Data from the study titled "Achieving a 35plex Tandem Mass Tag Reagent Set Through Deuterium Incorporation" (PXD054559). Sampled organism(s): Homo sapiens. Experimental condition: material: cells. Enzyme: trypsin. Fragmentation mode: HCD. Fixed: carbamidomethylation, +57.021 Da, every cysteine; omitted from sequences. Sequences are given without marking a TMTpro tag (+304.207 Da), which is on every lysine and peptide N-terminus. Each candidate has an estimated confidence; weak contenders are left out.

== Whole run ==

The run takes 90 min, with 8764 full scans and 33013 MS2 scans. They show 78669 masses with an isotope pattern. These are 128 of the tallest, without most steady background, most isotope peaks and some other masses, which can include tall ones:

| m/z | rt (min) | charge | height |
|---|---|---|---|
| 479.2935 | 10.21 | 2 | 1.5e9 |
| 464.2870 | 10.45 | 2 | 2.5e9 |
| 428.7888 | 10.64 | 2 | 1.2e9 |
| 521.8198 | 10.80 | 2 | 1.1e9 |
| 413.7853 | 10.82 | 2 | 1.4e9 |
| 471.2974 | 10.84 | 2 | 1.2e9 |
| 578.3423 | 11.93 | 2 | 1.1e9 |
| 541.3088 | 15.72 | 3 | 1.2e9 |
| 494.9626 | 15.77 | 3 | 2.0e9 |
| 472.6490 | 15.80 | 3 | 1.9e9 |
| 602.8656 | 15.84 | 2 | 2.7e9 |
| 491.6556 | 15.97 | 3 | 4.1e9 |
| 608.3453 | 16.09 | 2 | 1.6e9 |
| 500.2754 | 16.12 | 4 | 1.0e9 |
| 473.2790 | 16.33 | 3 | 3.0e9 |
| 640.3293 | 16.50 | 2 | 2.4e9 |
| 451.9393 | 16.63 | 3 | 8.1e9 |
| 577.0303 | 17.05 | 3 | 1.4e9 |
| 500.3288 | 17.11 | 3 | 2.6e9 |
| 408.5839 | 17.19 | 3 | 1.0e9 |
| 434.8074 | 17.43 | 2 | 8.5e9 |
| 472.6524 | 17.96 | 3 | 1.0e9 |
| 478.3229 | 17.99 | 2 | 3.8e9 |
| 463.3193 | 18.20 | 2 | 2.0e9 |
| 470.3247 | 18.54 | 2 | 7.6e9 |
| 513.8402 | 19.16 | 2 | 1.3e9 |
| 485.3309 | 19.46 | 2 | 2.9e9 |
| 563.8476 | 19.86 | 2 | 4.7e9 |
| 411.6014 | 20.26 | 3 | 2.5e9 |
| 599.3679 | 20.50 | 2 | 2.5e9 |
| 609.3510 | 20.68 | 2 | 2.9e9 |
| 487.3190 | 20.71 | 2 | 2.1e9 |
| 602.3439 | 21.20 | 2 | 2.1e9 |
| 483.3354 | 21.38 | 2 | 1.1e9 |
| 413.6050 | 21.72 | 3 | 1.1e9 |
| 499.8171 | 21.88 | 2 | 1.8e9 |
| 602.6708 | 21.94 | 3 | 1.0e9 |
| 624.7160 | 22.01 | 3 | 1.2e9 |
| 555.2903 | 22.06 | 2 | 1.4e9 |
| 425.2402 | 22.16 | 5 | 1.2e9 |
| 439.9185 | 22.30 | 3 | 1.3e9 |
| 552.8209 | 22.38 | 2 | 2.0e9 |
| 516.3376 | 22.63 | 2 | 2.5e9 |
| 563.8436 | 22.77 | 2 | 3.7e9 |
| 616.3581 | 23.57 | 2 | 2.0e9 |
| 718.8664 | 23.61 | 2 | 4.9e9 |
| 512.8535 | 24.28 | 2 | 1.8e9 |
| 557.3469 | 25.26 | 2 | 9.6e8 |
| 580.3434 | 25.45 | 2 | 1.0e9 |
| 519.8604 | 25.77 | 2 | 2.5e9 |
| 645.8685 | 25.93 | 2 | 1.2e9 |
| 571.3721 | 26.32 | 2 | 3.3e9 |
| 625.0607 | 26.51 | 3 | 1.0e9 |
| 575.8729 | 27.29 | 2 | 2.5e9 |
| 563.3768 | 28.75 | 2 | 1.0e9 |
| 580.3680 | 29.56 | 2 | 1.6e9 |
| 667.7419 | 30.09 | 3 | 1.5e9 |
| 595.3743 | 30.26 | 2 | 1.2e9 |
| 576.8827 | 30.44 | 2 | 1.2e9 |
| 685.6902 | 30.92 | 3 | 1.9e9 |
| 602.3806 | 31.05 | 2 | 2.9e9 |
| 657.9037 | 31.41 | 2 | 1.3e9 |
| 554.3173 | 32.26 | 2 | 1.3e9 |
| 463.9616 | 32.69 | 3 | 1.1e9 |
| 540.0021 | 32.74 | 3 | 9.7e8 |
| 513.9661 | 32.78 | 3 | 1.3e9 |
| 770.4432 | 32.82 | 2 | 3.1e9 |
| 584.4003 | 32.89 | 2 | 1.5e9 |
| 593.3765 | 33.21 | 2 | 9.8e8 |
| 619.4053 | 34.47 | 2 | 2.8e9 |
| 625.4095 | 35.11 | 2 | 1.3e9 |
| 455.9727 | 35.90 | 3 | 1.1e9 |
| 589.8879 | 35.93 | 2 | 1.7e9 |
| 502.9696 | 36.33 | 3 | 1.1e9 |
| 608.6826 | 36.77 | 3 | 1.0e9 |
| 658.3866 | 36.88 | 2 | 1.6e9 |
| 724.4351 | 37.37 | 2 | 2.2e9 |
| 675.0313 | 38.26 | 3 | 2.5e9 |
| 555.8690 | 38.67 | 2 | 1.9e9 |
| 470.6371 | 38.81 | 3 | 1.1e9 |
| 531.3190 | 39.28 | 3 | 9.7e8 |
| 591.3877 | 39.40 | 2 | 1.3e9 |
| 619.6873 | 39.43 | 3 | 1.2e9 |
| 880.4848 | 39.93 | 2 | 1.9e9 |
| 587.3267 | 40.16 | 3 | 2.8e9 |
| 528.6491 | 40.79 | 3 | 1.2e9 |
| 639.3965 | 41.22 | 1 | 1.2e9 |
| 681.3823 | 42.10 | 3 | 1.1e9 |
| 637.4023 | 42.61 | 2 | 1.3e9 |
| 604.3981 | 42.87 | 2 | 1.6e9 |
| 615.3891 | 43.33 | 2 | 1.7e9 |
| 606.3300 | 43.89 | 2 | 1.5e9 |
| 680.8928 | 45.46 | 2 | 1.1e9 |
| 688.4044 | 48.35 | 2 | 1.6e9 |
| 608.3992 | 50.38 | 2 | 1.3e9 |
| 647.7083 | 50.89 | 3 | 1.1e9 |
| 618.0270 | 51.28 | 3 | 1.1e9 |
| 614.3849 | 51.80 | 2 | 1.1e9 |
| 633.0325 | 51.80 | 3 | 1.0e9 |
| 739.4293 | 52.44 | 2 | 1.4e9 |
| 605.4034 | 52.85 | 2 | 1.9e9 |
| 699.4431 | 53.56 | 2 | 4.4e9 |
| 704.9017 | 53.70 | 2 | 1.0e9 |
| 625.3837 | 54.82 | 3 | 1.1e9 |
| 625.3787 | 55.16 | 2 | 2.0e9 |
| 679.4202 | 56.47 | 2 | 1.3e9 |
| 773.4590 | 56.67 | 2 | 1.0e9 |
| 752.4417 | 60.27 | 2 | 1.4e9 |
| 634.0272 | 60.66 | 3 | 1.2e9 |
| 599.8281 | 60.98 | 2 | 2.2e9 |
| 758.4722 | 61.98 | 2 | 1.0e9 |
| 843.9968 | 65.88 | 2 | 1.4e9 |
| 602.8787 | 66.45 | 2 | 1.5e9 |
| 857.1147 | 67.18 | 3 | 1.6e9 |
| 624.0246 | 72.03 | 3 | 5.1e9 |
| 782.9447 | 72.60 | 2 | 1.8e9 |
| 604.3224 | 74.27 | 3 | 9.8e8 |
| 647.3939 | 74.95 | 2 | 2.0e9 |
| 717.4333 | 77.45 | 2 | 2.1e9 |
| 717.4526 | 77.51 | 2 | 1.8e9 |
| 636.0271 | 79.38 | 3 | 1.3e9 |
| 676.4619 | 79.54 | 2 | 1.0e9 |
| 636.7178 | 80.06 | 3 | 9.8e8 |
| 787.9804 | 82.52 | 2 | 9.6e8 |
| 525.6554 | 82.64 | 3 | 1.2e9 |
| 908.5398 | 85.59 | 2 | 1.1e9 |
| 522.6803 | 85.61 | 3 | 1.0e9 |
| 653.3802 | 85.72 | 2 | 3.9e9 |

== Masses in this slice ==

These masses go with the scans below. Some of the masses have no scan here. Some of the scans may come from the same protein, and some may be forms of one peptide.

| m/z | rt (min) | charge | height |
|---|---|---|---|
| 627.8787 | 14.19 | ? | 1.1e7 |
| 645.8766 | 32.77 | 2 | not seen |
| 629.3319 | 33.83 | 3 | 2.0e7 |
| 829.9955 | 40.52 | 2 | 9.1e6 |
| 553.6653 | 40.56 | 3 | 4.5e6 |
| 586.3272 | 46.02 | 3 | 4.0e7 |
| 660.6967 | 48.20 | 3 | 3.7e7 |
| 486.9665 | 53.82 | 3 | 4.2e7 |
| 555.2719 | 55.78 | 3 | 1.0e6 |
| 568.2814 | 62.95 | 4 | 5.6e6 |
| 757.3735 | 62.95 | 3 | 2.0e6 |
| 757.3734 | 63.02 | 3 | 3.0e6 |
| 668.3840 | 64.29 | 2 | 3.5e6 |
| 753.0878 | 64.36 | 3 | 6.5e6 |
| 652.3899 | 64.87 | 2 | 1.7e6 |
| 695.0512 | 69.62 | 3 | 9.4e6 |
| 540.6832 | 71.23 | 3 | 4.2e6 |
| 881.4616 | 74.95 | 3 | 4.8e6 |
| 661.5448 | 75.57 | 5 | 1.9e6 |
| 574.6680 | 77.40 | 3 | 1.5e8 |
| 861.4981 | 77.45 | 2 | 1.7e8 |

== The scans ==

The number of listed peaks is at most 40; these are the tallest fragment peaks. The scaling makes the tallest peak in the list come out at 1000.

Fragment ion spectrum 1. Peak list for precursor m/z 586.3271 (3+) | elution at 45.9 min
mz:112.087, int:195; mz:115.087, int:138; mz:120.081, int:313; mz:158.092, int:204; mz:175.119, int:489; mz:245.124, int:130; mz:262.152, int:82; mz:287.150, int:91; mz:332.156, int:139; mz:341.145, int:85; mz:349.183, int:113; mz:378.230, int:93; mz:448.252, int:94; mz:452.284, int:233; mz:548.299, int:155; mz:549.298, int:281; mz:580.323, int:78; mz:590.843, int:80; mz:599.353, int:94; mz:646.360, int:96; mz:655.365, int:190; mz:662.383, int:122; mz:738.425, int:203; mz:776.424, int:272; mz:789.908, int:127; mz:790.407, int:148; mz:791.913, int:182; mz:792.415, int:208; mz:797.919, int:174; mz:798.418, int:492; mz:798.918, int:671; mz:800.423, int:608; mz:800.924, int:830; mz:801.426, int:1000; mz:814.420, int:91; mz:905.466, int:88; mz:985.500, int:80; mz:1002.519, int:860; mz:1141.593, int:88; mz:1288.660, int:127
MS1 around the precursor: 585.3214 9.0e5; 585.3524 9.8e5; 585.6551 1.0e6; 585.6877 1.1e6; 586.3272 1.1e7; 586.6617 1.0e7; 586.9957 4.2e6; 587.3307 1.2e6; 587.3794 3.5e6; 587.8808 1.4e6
Sequences that fit:
- FFRPENITVSSR - 0.99
Source protein: Trafficking protein particle complex subunit 8 (TRAPPC8, Q9Y2L5)
Assignments: 175.119 [y_1 +R], 262.152 [y_2 +S], 349.183 [y_3 +S], 448.252 [y_4 +V], 549.298 [y_5 +T], 662.383 [y_6 +I], 776.424 [y_7 +N], 905.466 [y_8 +E], 1002.519 [y_9 +P], 452.284 [b_1 +F], 599.353 [b_2 +F], 378.230 [b_3 2+ +R], 548.299 [b_6 2+ +PEN], 655.365 [b_8 2+ +IT], 158.092 [y_1-NH3], 245.124 [y_2-NH3], 332.156 [y_3-NH3], 985.500 [y_9-NH3], 1141.593 [y_10-NH3], 1288.660 [y_11-NH3], 738.425 [b_3-NH3], 646.360 [b_8-H2O 2+], 580.323 [p-H2O 3+], 341.145 [int(PEN)], 112.087 [immonium R-NH3], 120.081 [immonium F]

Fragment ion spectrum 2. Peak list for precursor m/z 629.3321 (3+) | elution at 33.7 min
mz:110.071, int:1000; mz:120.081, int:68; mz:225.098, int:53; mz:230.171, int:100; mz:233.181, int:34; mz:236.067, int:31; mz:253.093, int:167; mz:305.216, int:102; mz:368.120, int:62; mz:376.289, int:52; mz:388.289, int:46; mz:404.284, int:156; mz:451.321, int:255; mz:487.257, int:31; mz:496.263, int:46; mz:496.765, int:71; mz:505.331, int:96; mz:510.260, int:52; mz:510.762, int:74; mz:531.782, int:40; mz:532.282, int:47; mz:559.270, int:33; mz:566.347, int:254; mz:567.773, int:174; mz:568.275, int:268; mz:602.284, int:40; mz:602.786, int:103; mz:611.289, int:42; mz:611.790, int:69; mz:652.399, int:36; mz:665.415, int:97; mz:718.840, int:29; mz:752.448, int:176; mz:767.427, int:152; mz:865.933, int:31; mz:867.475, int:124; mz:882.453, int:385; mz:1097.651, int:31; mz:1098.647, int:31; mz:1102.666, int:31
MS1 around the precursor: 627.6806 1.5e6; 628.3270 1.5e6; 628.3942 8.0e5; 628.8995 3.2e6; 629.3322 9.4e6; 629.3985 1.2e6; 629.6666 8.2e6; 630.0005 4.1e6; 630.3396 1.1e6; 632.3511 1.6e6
Sequences that fit:
- VTFDDHDSVDK - 0.99
Source protein: Heterogeneous nuclear ribonucleoprotein A1 (HNRNPA1, P09651) (or a close relative)
Assignments: 451.321 [y_1 +K], 566.347 [y_2 +D], 665.415 [y_3 +V], 752.448 [y_4 +S], 867.475 [y_5 +D], 404.284 [b_1 +V], 505.331 [b_2 +T], 652.399 [b_3 +F], 767.427 [b_4 +D], 882.453 [b_5 +D], 510.260 [b_6 2+ +H], 567.773 [b_7 2+ +D], 611.289 [b_8 2+ +S], 602.284 [b_8-H2O 2+], 376.289 [a_1], 225.098 [int(DH-CO)], 253.093 [int(DH)], 368.120 [int(DDH)], 110.071 [immonium H], 120.081 [immonium F], 305.216 [whole tag]

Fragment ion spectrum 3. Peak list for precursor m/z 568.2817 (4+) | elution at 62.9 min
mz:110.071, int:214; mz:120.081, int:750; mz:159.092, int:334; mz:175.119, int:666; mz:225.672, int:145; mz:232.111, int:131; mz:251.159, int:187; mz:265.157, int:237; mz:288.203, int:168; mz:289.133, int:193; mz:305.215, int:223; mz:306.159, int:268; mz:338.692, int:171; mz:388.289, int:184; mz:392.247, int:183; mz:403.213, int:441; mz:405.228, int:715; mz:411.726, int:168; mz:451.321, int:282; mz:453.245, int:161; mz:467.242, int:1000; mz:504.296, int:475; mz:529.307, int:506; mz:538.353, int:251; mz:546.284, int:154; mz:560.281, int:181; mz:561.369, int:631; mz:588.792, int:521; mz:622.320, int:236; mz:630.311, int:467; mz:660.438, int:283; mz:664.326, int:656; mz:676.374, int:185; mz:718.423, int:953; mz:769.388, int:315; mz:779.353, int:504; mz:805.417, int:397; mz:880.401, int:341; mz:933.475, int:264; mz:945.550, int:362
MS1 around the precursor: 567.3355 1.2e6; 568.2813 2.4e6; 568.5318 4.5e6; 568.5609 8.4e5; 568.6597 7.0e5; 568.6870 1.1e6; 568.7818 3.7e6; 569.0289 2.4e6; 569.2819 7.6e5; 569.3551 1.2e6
Sequences that fit:
- SHFEQWGTLTDCVVMR - 0.99
Source protein: Heterogeneous nuclear ribonucleoprotein A1 (HNRNPA1, P09651) (or a close relative)
Assignments: 175.119 [y_1 +R], 306.159 [y_2 +M], 405.228 [y_3 +V], 504.296 [y_4 +V], 664.326 [y_5 +C], 779.353 [y_6 +D], 880.401 [y_7 +T], 392.247 [b_1 +S], 529.307 [b_2 +H], 265.157 [b_2 2+], 676.374 [b_3 +F], 338.692 [b_3 2+], 805.417 [b_4 +E], 403.213 [b_4 2+], 933.475 [b_5 +Q], 467.242 [b_5 2+], 560.281 [b_6 2+ +W], 588.792 [b_7 2+ +G], 289.133 [y_2-NH3], 630.311 [b_8-H2O 2+], 110.071 [immonium H], 120.081 [immonium F], 159.092 [immonium W], 305.215 [whole tag]

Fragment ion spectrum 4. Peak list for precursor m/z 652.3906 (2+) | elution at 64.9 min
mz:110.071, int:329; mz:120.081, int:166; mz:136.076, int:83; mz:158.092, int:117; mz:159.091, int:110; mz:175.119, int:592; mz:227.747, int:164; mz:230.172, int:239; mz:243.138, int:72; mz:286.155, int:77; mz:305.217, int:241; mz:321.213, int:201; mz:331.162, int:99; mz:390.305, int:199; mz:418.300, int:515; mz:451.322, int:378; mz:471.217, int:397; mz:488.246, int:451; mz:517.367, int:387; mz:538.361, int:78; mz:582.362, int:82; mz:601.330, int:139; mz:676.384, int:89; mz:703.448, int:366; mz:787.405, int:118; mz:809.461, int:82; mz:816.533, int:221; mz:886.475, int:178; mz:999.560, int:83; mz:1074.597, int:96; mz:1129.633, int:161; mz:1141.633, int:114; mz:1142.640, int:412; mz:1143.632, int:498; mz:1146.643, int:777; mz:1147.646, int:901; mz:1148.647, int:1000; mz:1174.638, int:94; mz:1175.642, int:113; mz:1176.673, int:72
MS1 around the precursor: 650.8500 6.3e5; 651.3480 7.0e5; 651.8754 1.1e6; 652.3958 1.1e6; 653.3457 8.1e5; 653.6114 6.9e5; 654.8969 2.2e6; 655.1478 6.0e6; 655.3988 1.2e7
Sequences that fit:
- LVWIPSER - 0.98
Source protein: Myosin-10 (MYH10, P35580)
Assignments: 175.119 [y_1 +R], 488.246 [y_4 +PSE], 601.330 [y_5 +I], 787.405 [y_6 +W], 886.475 [y_7 +V], 418.300 [b_1 +L], 517.367 [b_2 +V], 703.448 [b_3 +W], 816.533 [b_4 +I], 158.092 [y_1-NH3], 286.155 [y_2-H2O], 471.217 [y_4-NH3], 390.305 [a_1], 159.091 [immonium W], 305.217 [whole tag]

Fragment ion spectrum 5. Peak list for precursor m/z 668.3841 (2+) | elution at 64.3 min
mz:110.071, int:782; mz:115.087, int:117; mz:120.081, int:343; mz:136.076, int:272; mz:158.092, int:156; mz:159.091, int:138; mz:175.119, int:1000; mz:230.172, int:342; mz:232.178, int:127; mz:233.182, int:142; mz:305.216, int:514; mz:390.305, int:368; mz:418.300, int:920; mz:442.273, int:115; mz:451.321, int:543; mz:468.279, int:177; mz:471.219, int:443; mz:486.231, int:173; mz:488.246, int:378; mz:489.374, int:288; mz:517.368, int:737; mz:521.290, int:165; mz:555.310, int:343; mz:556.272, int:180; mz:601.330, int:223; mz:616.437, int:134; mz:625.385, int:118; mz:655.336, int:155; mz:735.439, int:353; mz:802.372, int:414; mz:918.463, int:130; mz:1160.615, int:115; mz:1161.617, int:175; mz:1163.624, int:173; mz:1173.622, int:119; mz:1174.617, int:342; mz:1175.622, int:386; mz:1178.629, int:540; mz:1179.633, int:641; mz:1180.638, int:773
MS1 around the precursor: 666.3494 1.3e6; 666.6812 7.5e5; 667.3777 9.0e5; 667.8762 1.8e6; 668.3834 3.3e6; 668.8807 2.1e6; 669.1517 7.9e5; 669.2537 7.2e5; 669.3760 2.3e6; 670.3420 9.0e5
Relative to scan 4, this peptide measures about 31.99 Da heavier. The peaks in common include scan 4's b_1, b_2, y_1, y_4 and y_5. Moved by the same mass: that scan's b_3 to 735.439, y_7 to 918.463.
Sequences that fit:
- LVW(diox)IPSER - 0.90
Source protein: Myosin-10 (MYH10, P35580)
Assignments: 175.119 [y_1 +R], 488.246 [y_4 +PSE], 601.330 [y_5 +I], 918.463 [y_7 +VW(diox)], 418.300 [b_1 +L], 517.368 [b_2 +V], 735.439 [b_3 +W(diox)], 158.092 [y_1-NH3], 471.219 [y_4-NH3], 802.372 [y_6-NH3], 390.305 [a_1], 489.374 [a_2], 159.091 [immonium W], 305.216 [whole tag]

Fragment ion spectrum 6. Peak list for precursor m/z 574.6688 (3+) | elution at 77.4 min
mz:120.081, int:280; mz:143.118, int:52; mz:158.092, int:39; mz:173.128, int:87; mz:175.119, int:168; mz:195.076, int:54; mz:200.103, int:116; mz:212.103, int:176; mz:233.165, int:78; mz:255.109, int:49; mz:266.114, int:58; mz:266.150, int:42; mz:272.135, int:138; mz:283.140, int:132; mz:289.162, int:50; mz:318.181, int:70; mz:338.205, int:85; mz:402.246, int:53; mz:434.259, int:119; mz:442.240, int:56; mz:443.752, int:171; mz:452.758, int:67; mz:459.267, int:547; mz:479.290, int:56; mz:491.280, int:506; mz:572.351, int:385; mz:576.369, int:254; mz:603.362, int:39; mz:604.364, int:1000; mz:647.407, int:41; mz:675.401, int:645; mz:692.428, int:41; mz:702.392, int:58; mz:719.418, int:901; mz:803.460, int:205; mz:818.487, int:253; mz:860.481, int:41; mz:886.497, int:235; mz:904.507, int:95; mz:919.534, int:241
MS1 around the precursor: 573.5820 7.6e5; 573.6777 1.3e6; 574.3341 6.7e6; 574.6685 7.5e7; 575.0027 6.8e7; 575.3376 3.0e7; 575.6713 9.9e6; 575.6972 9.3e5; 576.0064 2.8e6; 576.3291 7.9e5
Sequences that fit:
- EGIAQTVFLGLNR - 0.99
Source protein: Glutathione synthetase (GSS, P48637)
Assignments: 175.119 [y_1 +R], 289.162 [y_2 +N], 402.246 [y_3 +L], 459.267 [y_4 +G], 572.351 [y_5 +L], 719.418 [y_6 +F], 818.487 [y_7 +V], 919.534 [y_8 +T], 434.259 [b_1 +E], 491.280 [b_2 +G], 604.364 [b_3 +I], 675.401 [b_4 +A], 803.460 [b_5 +Q], 904.507 [b_6 +T], 158.092 [y_1-NH3], 272.135 [y_2-NH3], 442.240 [y_4-NH3], 702.392 [y_6-NH3], 886.497 [b_6-H2O], 576.369 [a_3], 647.407 [a_4], 200.103 [int(AQ)], 318.181 [int(FLG)], 120.081 [immonium F]

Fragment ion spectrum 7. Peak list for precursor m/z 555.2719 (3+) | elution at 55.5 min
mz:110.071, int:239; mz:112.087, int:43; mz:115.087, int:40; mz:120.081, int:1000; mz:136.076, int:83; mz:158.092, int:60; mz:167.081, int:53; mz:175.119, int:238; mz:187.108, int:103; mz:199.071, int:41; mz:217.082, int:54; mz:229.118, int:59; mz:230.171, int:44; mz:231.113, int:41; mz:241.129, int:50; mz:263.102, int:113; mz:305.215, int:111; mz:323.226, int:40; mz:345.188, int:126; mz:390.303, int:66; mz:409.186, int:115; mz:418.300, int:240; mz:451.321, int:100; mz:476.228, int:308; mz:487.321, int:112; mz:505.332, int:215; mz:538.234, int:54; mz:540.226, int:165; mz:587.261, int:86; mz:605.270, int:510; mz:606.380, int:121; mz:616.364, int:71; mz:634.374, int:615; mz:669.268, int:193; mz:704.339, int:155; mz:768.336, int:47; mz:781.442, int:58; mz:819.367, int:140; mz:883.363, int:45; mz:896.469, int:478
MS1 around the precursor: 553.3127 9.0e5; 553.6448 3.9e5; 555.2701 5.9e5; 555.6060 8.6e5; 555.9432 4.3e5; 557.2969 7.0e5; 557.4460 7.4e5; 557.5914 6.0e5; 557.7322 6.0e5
Sequences that fit:
- LSEFDVEMSM(ox)R - 0.95
- LSEFDVEM(ox)SMR - 0.05
Source protein: Thimet oligopeptidase (THOP1, P52888)
Assignments (top candidate): 175.119 [y_1 +R], 409.186 [y_3 +SM(ox)], 540.226 [y_4 +M], 669.268 [y_5 +E], 768.336 [y_6 +V], 883.363 [y_7 +D], 418.300 [b_1 +L], 505.332 [b_2 +S], 634.374 [b_3 +E], 781.442 [b_4 +F], 896.469 [b_5 +D], 158.092 [y_1-NH3], 345.188 [y_3-CH4SO], 476.228 [y_4-CH4SO], 605.270 [y_5-CH4SO], 704.339 [y_6-CH4SO], 819.367 [y_7-CH4SO], 487.321 [b_2-H2O], 616.364 [b_3-H2O], 390.303 [a_1], 606.380 [a_3], 199.071 [int(SE-H2O)], 217.082 [int(SE)], 229.118 [int(VE)], 263.102 [int(FD)], 112.087 [immonium R-NH3], 120.081 [immonium F], 305.215 [whole tag]

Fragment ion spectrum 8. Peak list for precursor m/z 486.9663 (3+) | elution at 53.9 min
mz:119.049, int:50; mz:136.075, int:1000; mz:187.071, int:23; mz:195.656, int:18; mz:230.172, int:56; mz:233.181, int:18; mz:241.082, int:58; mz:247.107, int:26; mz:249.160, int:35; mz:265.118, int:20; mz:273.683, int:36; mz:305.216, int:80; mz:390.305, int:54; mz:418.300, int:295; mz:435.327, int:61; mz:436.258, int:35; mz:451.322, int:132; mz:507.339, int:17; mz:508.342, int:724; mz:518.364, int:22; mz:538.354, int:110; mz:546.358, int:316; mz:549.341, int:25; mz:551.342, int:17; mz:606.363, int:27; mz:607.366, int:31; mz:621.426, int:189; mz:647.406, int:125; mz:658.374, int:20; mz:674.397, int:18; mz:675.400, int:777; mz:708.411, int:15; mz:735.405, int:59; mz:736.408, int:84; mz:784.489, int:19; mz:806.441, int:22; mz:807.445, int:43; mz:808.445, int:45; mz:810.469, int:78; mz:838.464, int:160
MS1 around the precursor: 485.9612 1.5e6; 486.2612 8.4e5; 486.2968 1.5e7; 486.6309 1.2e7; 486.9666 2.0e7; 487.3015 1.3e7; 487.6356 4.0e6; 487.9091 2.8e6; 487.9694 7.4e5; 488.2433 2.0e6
Sequences that fit:
- LQEYLGK - 0.99
Source protein: La-related protein 1 (LARP1, Q6PKG0)
Assignments: 451.322 [y_1 +K], 508.342 [y_2 +G], 621.426 [y_3 +L], 784.489 [y_4 +Y], 418.300 [b_1 +L], 546.358 [b_2 +Q], 675.400 [b_3 +E], 838.464 [b_4 +Y], 658.374 [b_3-NH3], 390.305 [a_1], 518.364 [a_2], 647.406 [a_3], 810.469 [a_4], 136.075 [immonium Y], 305.216 [whole tag]

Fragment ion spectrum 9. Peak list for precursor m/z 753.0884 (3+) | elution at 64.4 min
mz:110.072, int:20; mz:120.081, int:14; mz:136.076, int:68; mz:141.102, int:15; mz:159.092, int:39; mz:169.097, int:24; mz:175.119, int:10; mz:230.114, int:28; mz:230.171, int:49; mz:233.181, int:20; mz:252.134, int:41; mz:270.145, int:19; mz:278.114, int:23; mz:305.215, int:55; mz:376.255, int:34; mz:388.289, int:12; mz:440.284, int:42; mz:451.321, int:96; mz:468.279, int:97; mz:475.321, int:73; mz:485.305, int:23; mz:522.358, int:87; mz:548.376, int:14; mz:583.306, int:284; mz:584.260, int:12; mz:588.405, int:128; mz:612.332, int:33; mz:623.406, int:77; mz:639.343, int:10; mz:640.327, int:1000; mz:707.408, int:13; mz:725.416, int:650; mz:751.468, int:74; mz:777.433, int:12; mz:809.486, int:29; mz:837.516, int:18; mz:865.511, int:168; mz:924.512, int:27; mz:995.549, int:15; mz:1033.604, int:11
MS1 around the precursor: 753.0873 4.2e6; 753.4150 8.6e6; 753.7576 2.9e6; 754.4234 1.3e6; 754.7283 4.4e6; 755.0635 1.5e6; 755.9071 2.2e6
Sequences that fit:
- AVIYNPATQADWTAK - 0.99
Source protein: Myosin-10 (MYH10, P35580)
Assignments: 451.321 [y_1 +K], 522.358 [y_2 +A], 623.406 [y_3 +T], 809.486 [y_4 +W], 924.512 [y_5 +D], 995.549 [y_6 +A], 376.255 [b_1 +A], 475.321 [b_2 +V], 588.405 [b_3 +I], 751.468 [b_4 +Y], 865.511 [b_5 +N], 1033.604 [b_7 +PA], 639.343 [y_9-H2O 2+], 837.516 [a_5], 252.134 [int(PAT-H2O)], 270.145 [int(PAT)], 136.076 [immonium Y], 159.092 [immonium W], 305.215 [whole tag]

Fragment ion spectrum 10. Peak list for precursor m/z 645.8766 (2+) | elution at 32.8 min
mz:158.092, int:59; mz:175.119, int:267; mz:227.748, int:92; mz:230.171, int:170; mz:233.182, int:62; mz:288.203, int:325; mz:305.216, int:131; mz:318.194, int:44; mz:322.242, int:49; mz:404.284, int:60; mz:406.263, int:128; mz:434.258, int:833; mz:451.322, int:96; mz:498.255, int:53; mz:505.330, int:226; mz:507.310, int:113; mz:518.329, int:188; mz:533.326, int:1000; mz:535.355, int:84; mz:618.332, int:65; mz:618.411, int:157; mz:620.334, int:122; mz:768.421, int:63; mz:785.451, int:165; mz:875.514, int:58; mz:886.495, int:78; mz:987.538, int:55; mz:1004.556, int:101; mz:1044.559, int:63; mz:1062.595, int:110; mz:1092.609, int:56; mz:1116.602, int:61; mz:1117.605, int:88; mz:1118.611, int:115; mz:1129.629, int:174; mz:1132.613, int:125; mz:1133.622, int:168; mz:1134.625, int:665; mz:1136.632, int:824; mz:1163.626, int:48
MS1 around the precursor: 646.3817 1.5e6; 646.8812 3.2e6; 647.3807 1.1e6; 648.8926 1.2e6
Sequences that fit: unknown

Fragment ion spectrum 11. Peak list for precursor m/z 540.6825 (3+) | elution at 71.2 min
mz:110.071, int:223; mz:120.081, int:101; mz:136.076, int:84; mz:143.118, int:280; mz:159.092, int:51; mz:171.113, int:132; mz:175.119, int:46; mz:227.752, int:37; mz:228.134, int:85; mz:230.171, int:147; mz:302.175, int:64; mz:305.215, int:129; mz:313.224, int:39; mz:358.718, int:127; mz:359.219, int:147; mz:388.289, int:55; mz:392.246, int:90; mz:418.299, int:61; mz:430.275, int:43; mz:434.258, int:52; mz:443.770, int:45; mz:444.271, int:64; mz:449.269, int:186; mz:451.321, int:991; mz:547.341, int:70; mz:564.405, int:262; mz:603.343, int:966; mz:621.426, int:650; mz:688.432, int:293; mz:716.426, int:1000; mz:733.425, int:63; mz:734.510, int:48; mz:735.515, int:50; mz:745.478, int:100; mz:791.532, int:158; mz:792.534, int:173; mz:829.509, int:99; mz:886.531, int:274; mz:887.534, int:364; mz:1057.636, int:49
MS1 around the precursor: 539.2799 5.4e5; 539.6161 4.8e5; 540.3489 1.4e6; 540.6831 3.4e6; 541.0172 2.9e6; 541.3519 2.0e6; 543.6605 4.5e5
Sequences that fit:
- SGPGLIGLGIK - 0.99
Source protein: Superkiller complex protein 3 (SKIC3, Q6PGP7)
Assignments: 451.321 [y_1 +K], 564.405 [y_2 +I], 621.426 [y_3 +G], 734.510 [y_4 +L], 791.532 [y_5 +G], 392.246 [b_1 +S], 449.269 [b_2 +G], 603.343 [b_4 +PG], 716.426 [b_5 +L], 829.509 [b_6 +I], 886.531 [b_7 +G], 688.432 [a_5], 143.118 [int(GL-CO)], 171.113 [int(GL)], 228.134 [int(GLG)], 305.215 [whole tag]

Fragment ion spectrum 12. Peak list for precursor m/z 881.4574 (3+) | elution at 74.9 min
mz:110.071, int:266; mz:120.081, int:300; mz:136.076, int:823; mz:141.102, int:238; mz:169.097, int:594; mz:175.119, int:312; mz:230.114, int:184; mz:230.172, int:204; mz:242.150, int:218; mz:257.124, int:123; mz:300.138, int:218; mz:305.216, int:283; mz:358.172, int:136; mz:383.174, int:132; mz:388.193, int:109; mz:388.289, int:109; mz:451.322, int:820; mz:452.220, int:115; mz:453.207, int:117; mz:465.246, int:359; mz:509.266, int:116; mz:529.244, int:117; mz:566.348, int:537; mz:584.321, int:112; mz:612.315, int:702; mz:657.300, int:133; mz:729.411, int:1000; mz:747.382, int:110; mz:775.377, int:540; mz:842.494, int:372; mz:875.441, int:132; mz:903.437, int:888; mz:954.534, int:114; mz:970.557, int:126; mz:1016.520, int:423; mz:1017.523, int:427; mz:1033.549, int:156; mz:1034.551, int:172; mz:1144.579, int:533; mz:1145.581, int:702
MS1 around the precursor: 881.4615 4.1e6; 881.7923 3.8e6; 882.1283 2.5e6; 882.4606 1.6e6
Sequences that fit:
- CFYQLQPAMTQQIYDK - 0.99
Source protein: Polyamine-modulated factor 1 (PMF1, Q6P1K2)
Assignments: 451.322 [y_1 +K], 566.348 [y_2 +D], 729.411 [y_3 +Y], 842.494 [y_4 +I], 970.557 [y_5 +Q], 465.246 [b_1 +C], 612.315 [b_2 +F], 775.377 [b_3 +Y], 903.437 [b_4 +Q], 1016.520 [b_5 +L], 1144.579 [b_6 +Q], 584.321 [a_2], 747.382 [a_3], 875.441 [a_4], 141.102 [int(PA-CO)], 169.097 [int(PA)], 230.114 [int(TQ)], 242.150 [int(QL)], 257.124 [int(QQ)], 300.138 [int(PAM)], 358.172 [int(TQQ)], 529.244 [int(PAMTQ)], 657.300 [int(PAMTQQ)], 120.081 [immonium F], 136.076 [immonium Y], 305.216 [whole tag], 1017.523 [b_5 M+1], 1145.581 [b_6 M+1]

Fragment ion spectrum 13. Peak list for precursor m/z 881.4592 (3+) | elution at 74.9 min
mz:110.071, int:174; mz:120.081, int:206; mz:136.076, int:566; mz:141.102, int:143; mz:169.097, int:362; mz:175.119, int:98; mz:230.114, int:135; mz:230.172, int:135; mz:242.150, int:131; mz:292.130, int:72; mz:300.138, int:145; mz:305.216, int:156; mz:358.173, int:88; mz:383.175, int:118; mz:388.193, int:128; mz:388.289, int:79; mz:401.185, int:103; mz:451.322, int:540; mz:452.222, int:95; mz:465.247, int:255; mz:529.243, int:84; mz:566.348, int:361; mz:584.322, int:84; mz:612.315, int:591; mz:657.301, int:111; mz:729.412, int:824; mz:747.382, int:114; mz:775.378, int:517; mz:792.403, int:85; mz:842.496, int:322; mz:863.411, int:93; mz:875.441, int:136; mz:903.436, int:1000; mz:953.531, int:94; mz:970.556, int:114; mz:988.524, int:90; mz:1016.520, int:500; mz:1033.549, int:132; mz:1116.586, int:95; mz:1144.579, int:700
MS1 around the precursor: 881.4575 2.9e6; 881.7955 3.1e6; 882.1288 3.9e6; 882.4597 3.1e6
Same precursor as scan 12 and at about the same time. Shared peaks include scan 12's b_4, b_5, b_6, y_1, y_2, y_3, y_4 and y_5.
Sequences that fit:
- CFYQLQPAMTQQIYDK - 0.99
Source protein: Polyamine-modulated factor 1 (PMF1, Q6P1K2)
Assignments: 451.322 [y_1 +K], 566.348 [y_2 +D], 729.412 [y_3 +Y], 842.496 [y_4 +I], 970.556 [y_5 +Q], 465.247 [b_1 +C], 612.315 [b_2 +F], 775.378 [b_3 +Y], 903.436 [b_4 +Q], 1016.520 [b_5 +L], 1144.579 [b_6 +Q], 953.531 [y_5-NH3], 584.322 [a_2], 747.382 [a_3], 875.441 [a_4], 988.524 [a_5], 1116.586 [a_6], 141.102 [int(PA-CO)], 169.097 [int(PA)], 230.114 [int(TQ)], 242.150 [int(QL)], 292.130 [int(YQ)], 300.138 [int(PAM)], 358.173 [int(TQQ)], 401.185 [int(PAMT)], 529.243 [int(PAMTQ)], 657.301 [int(PAMTQQ)], 120.081 [immonium F], 136.076 [immonium Y], 305.216 [whole tag]

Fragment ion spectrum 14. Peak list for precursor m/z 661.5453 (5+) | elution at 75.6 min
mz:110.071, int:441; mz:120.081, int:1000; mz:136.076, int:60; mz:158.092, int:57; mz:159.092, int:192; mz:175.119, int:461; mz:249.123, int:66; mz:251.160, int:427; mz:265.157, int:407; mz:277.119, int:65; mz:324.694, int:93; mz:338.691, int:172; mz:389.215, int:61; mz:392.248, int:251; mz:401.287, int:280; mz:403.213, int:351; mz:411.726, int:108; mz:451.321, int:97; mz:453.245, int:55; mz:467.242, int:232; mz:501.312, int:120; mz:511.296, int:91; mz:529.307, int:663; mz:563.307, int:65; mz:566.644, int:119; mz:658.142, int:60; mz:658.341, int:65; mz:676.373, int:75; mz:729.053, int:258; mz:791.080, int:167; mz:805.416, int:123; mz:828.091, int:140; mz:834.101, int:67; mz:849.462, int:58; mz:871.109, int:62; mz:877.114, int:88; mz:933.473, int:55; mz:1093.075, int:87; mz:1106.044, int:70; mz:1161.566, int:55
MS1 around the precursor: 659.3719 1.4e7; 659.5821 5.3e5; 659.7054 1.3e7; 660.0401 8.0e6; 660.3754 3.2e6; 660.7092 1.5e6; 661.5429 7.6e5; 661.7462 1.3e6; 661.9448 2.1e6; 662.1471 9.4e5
Sequences that fit:
- SHFEQWGTLTDCVVM(ox)RDPNTKR as its M+2 isotope - 0.70
- anything else - 0.30
Source protein: Heterogeneous nuclear ribonucleoprotein A1 (HNRNPA1, P09651) (or a close relative), if the peptide is right
Assignments: 175.119 [y_1 +R], 392.248 [b_1 +S], 529.307 [b_2 +H], 265.157 [b_2 2+], 676.373 [b_3 +F], 338.691 [b_3 2+], 805.416 [b_4 +E], 403.213 [b_4 2+], 933.473 [b_5 +Q], 467.242 [b_5 2+], 158.092 [y_1-NH3], 511.296 [b_2-H2O], 501.312 [a_2], 249.123 [int(FE-CO)], 277.119 [int(FE)], 110.071 [immonium H], 120.081 [immonium F], 159.092 [immonium W]

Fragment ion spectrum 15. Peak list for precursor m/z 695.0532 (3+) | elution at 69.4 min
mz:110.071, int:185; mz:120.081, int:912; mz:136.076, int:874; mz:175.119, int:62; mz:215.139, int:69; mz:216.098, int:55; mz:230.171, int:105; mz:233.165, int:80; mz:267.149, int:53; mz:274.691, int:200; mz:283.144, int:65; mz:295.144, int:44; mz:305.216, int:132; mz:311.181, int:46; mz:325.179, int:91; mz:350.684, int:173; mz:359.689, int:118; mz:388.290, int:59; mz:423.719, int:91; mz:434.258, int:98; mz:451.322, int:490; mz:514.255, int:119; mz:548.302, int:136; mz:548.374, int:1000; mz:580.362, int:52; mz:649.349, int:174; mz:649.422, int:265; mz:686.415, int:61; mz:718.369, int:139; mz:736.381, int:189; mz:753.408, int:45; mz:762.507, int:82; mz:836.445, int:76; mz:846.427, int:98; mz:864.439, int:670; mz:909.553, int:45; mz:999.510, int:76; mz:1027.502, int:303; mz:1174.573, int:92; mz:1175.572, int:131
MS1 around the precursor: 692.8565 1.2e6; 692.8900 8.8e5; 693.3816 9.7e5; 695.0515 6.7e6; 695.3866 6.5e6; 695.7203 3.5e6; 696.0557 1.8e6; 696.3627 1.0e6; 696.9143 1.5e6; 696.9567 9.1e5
Sequences that fit:
- ENTSQYFFITPK - 0.99
Source protein: Structural maintenance of chromosomes protein 5 (SMC5, Q8IY18)
Assignments: 451.322 [y_1 +K], 548.374 [y_2 +P], 274.691 [y_2 2+], 649.422 [y_3 +T], 762.507 [y_4 +I], 434.258 [b_1 +E], 548.302 [b_2 +N], 649.349 [b_3 +T], 736.381 [b_4 +S], 864.439 [b_5 +Q], 1027.502 [b_6 +Y], 1174.573 [b_7 +F], 718.369 [b_4-H2O], 846.427 [b_5-H2O], 836.445 [a_5], 999.510 [a_6], 215.139 [int(IT)], 216.098 [int(NT)], 267.149 [int(FF-CO)], 295.144 [int(FF)], 120.081 [immonium F], 136.076 [immonium Y], 305.216 [whole tag], 1175.572 [b_7 M+1]

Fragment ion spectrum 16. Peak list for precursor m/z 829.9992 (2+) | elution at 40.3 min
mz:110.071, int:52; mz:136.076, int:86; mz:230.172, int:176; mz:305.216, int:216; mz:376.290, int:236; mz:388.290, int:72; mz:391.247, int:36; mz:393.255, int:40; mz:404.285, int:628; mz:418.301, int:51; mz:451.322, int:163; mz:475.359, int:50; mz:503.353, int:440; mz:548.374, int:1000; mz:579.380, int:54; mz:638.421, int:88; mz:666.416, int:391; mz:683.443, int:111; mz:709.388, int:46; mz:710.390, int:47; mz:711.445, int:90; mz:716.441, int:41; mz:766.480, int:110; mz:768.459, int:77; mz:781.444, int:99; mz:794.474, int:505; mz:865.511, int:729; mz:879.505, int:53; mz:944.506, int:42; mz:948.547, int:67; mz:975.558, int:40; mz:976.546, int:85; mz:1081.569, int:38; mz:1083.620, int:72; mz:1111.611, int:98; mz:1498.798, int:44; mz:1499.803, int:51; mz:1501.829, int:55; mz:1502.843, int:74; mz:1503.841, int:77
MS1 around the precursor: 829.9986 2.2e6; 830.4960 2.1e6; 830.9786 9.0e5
Sequences that fit:
- VVYQPGYPK - 0.90
Source protein: Superkiller complex protein 3 (SKIC3, Q6PGP7)
Assignments: 451.322 [y_1 +K], 548.374 [y_2 +P], 711.445 [y_3 +Y], 768.459 [y_4 +G], 865.511 [y_5 +P], 404.285 [b_1 +V], 503.353 [b_2 +V], 666.416 [b_3 +Y], 794.474 [b_4 +Q], 948.547 [b_6 +PG], 1111.611 [b_7 +Y], 976.546 [y_6-NH3], 376.290 [a_1], 475.359 [a_2], 638.421 [a_3], 766.480 [a_4], 1083.620 [a_7], 136.076 [immonium Y], 305.216 [whole tag]

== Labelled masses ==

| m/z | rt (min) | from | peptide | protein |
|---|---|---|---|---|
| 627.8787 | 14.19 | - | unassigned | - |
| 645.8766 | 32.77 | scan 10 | unassigned | - |
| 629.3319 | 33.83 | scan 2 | VTFDDHDSVDK | HNRNPA1 (or a close relative) |
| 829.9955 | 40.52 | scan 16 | VVYQPGYPK | SKIC3 |
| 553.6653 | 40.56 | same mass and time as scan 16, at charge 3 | VVYQPGYPK | SKIC3 |
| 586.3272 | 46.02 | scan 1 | FFRPENITVSSR | TRAPPC8 |
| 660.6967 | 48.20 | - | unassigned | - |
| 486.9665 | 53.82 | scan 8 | LQEYLGK | LARP1 |
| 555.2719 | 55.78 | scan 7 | LSEFDVEMSM(ox)R (site uncertain) | THOP1 |
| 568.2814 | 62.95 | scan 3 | SHFEQWGTLTDCVVMR | HNRNPA1 (or a close relative) |
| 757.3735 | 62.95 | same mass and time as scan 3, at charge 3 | SHFEQWGTLTDCVVMR | HNRNPA1 (or a close relative) |
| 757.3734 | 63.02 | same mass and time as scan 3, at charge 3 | SHFEQWGTLTDCVVMR | HNRNPA1 (or a close relative) |
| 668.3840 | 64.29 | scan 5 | LVW(diox)IPSER | MYH10 |
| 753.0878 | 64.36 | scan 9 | AVIYNPATQADWTAK | MYH10 |
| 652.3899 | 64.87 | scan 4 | LVWIPSER | MYH10 |
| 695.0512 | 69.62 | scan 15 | ENTSQYFFITPK | SMC5 |
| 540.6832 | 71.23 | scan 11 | SGPGLIGLGIK | SKIC3 |
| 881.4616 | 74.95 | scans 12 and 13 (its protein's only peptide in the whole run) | CFYQLQPAMTQQIYDK | PMF1 (rests on one peptide) |
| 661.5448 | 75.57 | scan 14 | SHFEQWGTLTDCVVM(ox)RDPNTKR as its M+2 isotope (uncertain) | HNRNPA1 (or a close relative), if the peptide is right |
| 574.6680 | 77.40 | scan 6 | EGIAQTVFLGLNR | GSS |
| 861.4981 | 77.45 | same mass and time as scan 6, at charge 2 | EGIAQTVFLGLNR | GSS |

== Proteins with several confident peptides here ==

- Scans 2 and 3: 2 peptides of Heterogeneous nuclear ribonucleoprotein A1 (HNRNPA1, P09651). These scans cover residues 32-47 and 151-161 of its 372 residues. Each could also come from a close relative. Scan 14 may belong here too.
- Scans 4, 5 and 9: 2 peptides of Myosin-10 (MYH10, P35580). These scans cover residues 19-33 and 35-42 of its 1976 residues.
- Scans 11 and 16: 2 peptides of Superkiller complex protein 3 (SKIC3, Q6PGP7). These scans cover residues 271-281 and 1508-1516 of its 1564 residues.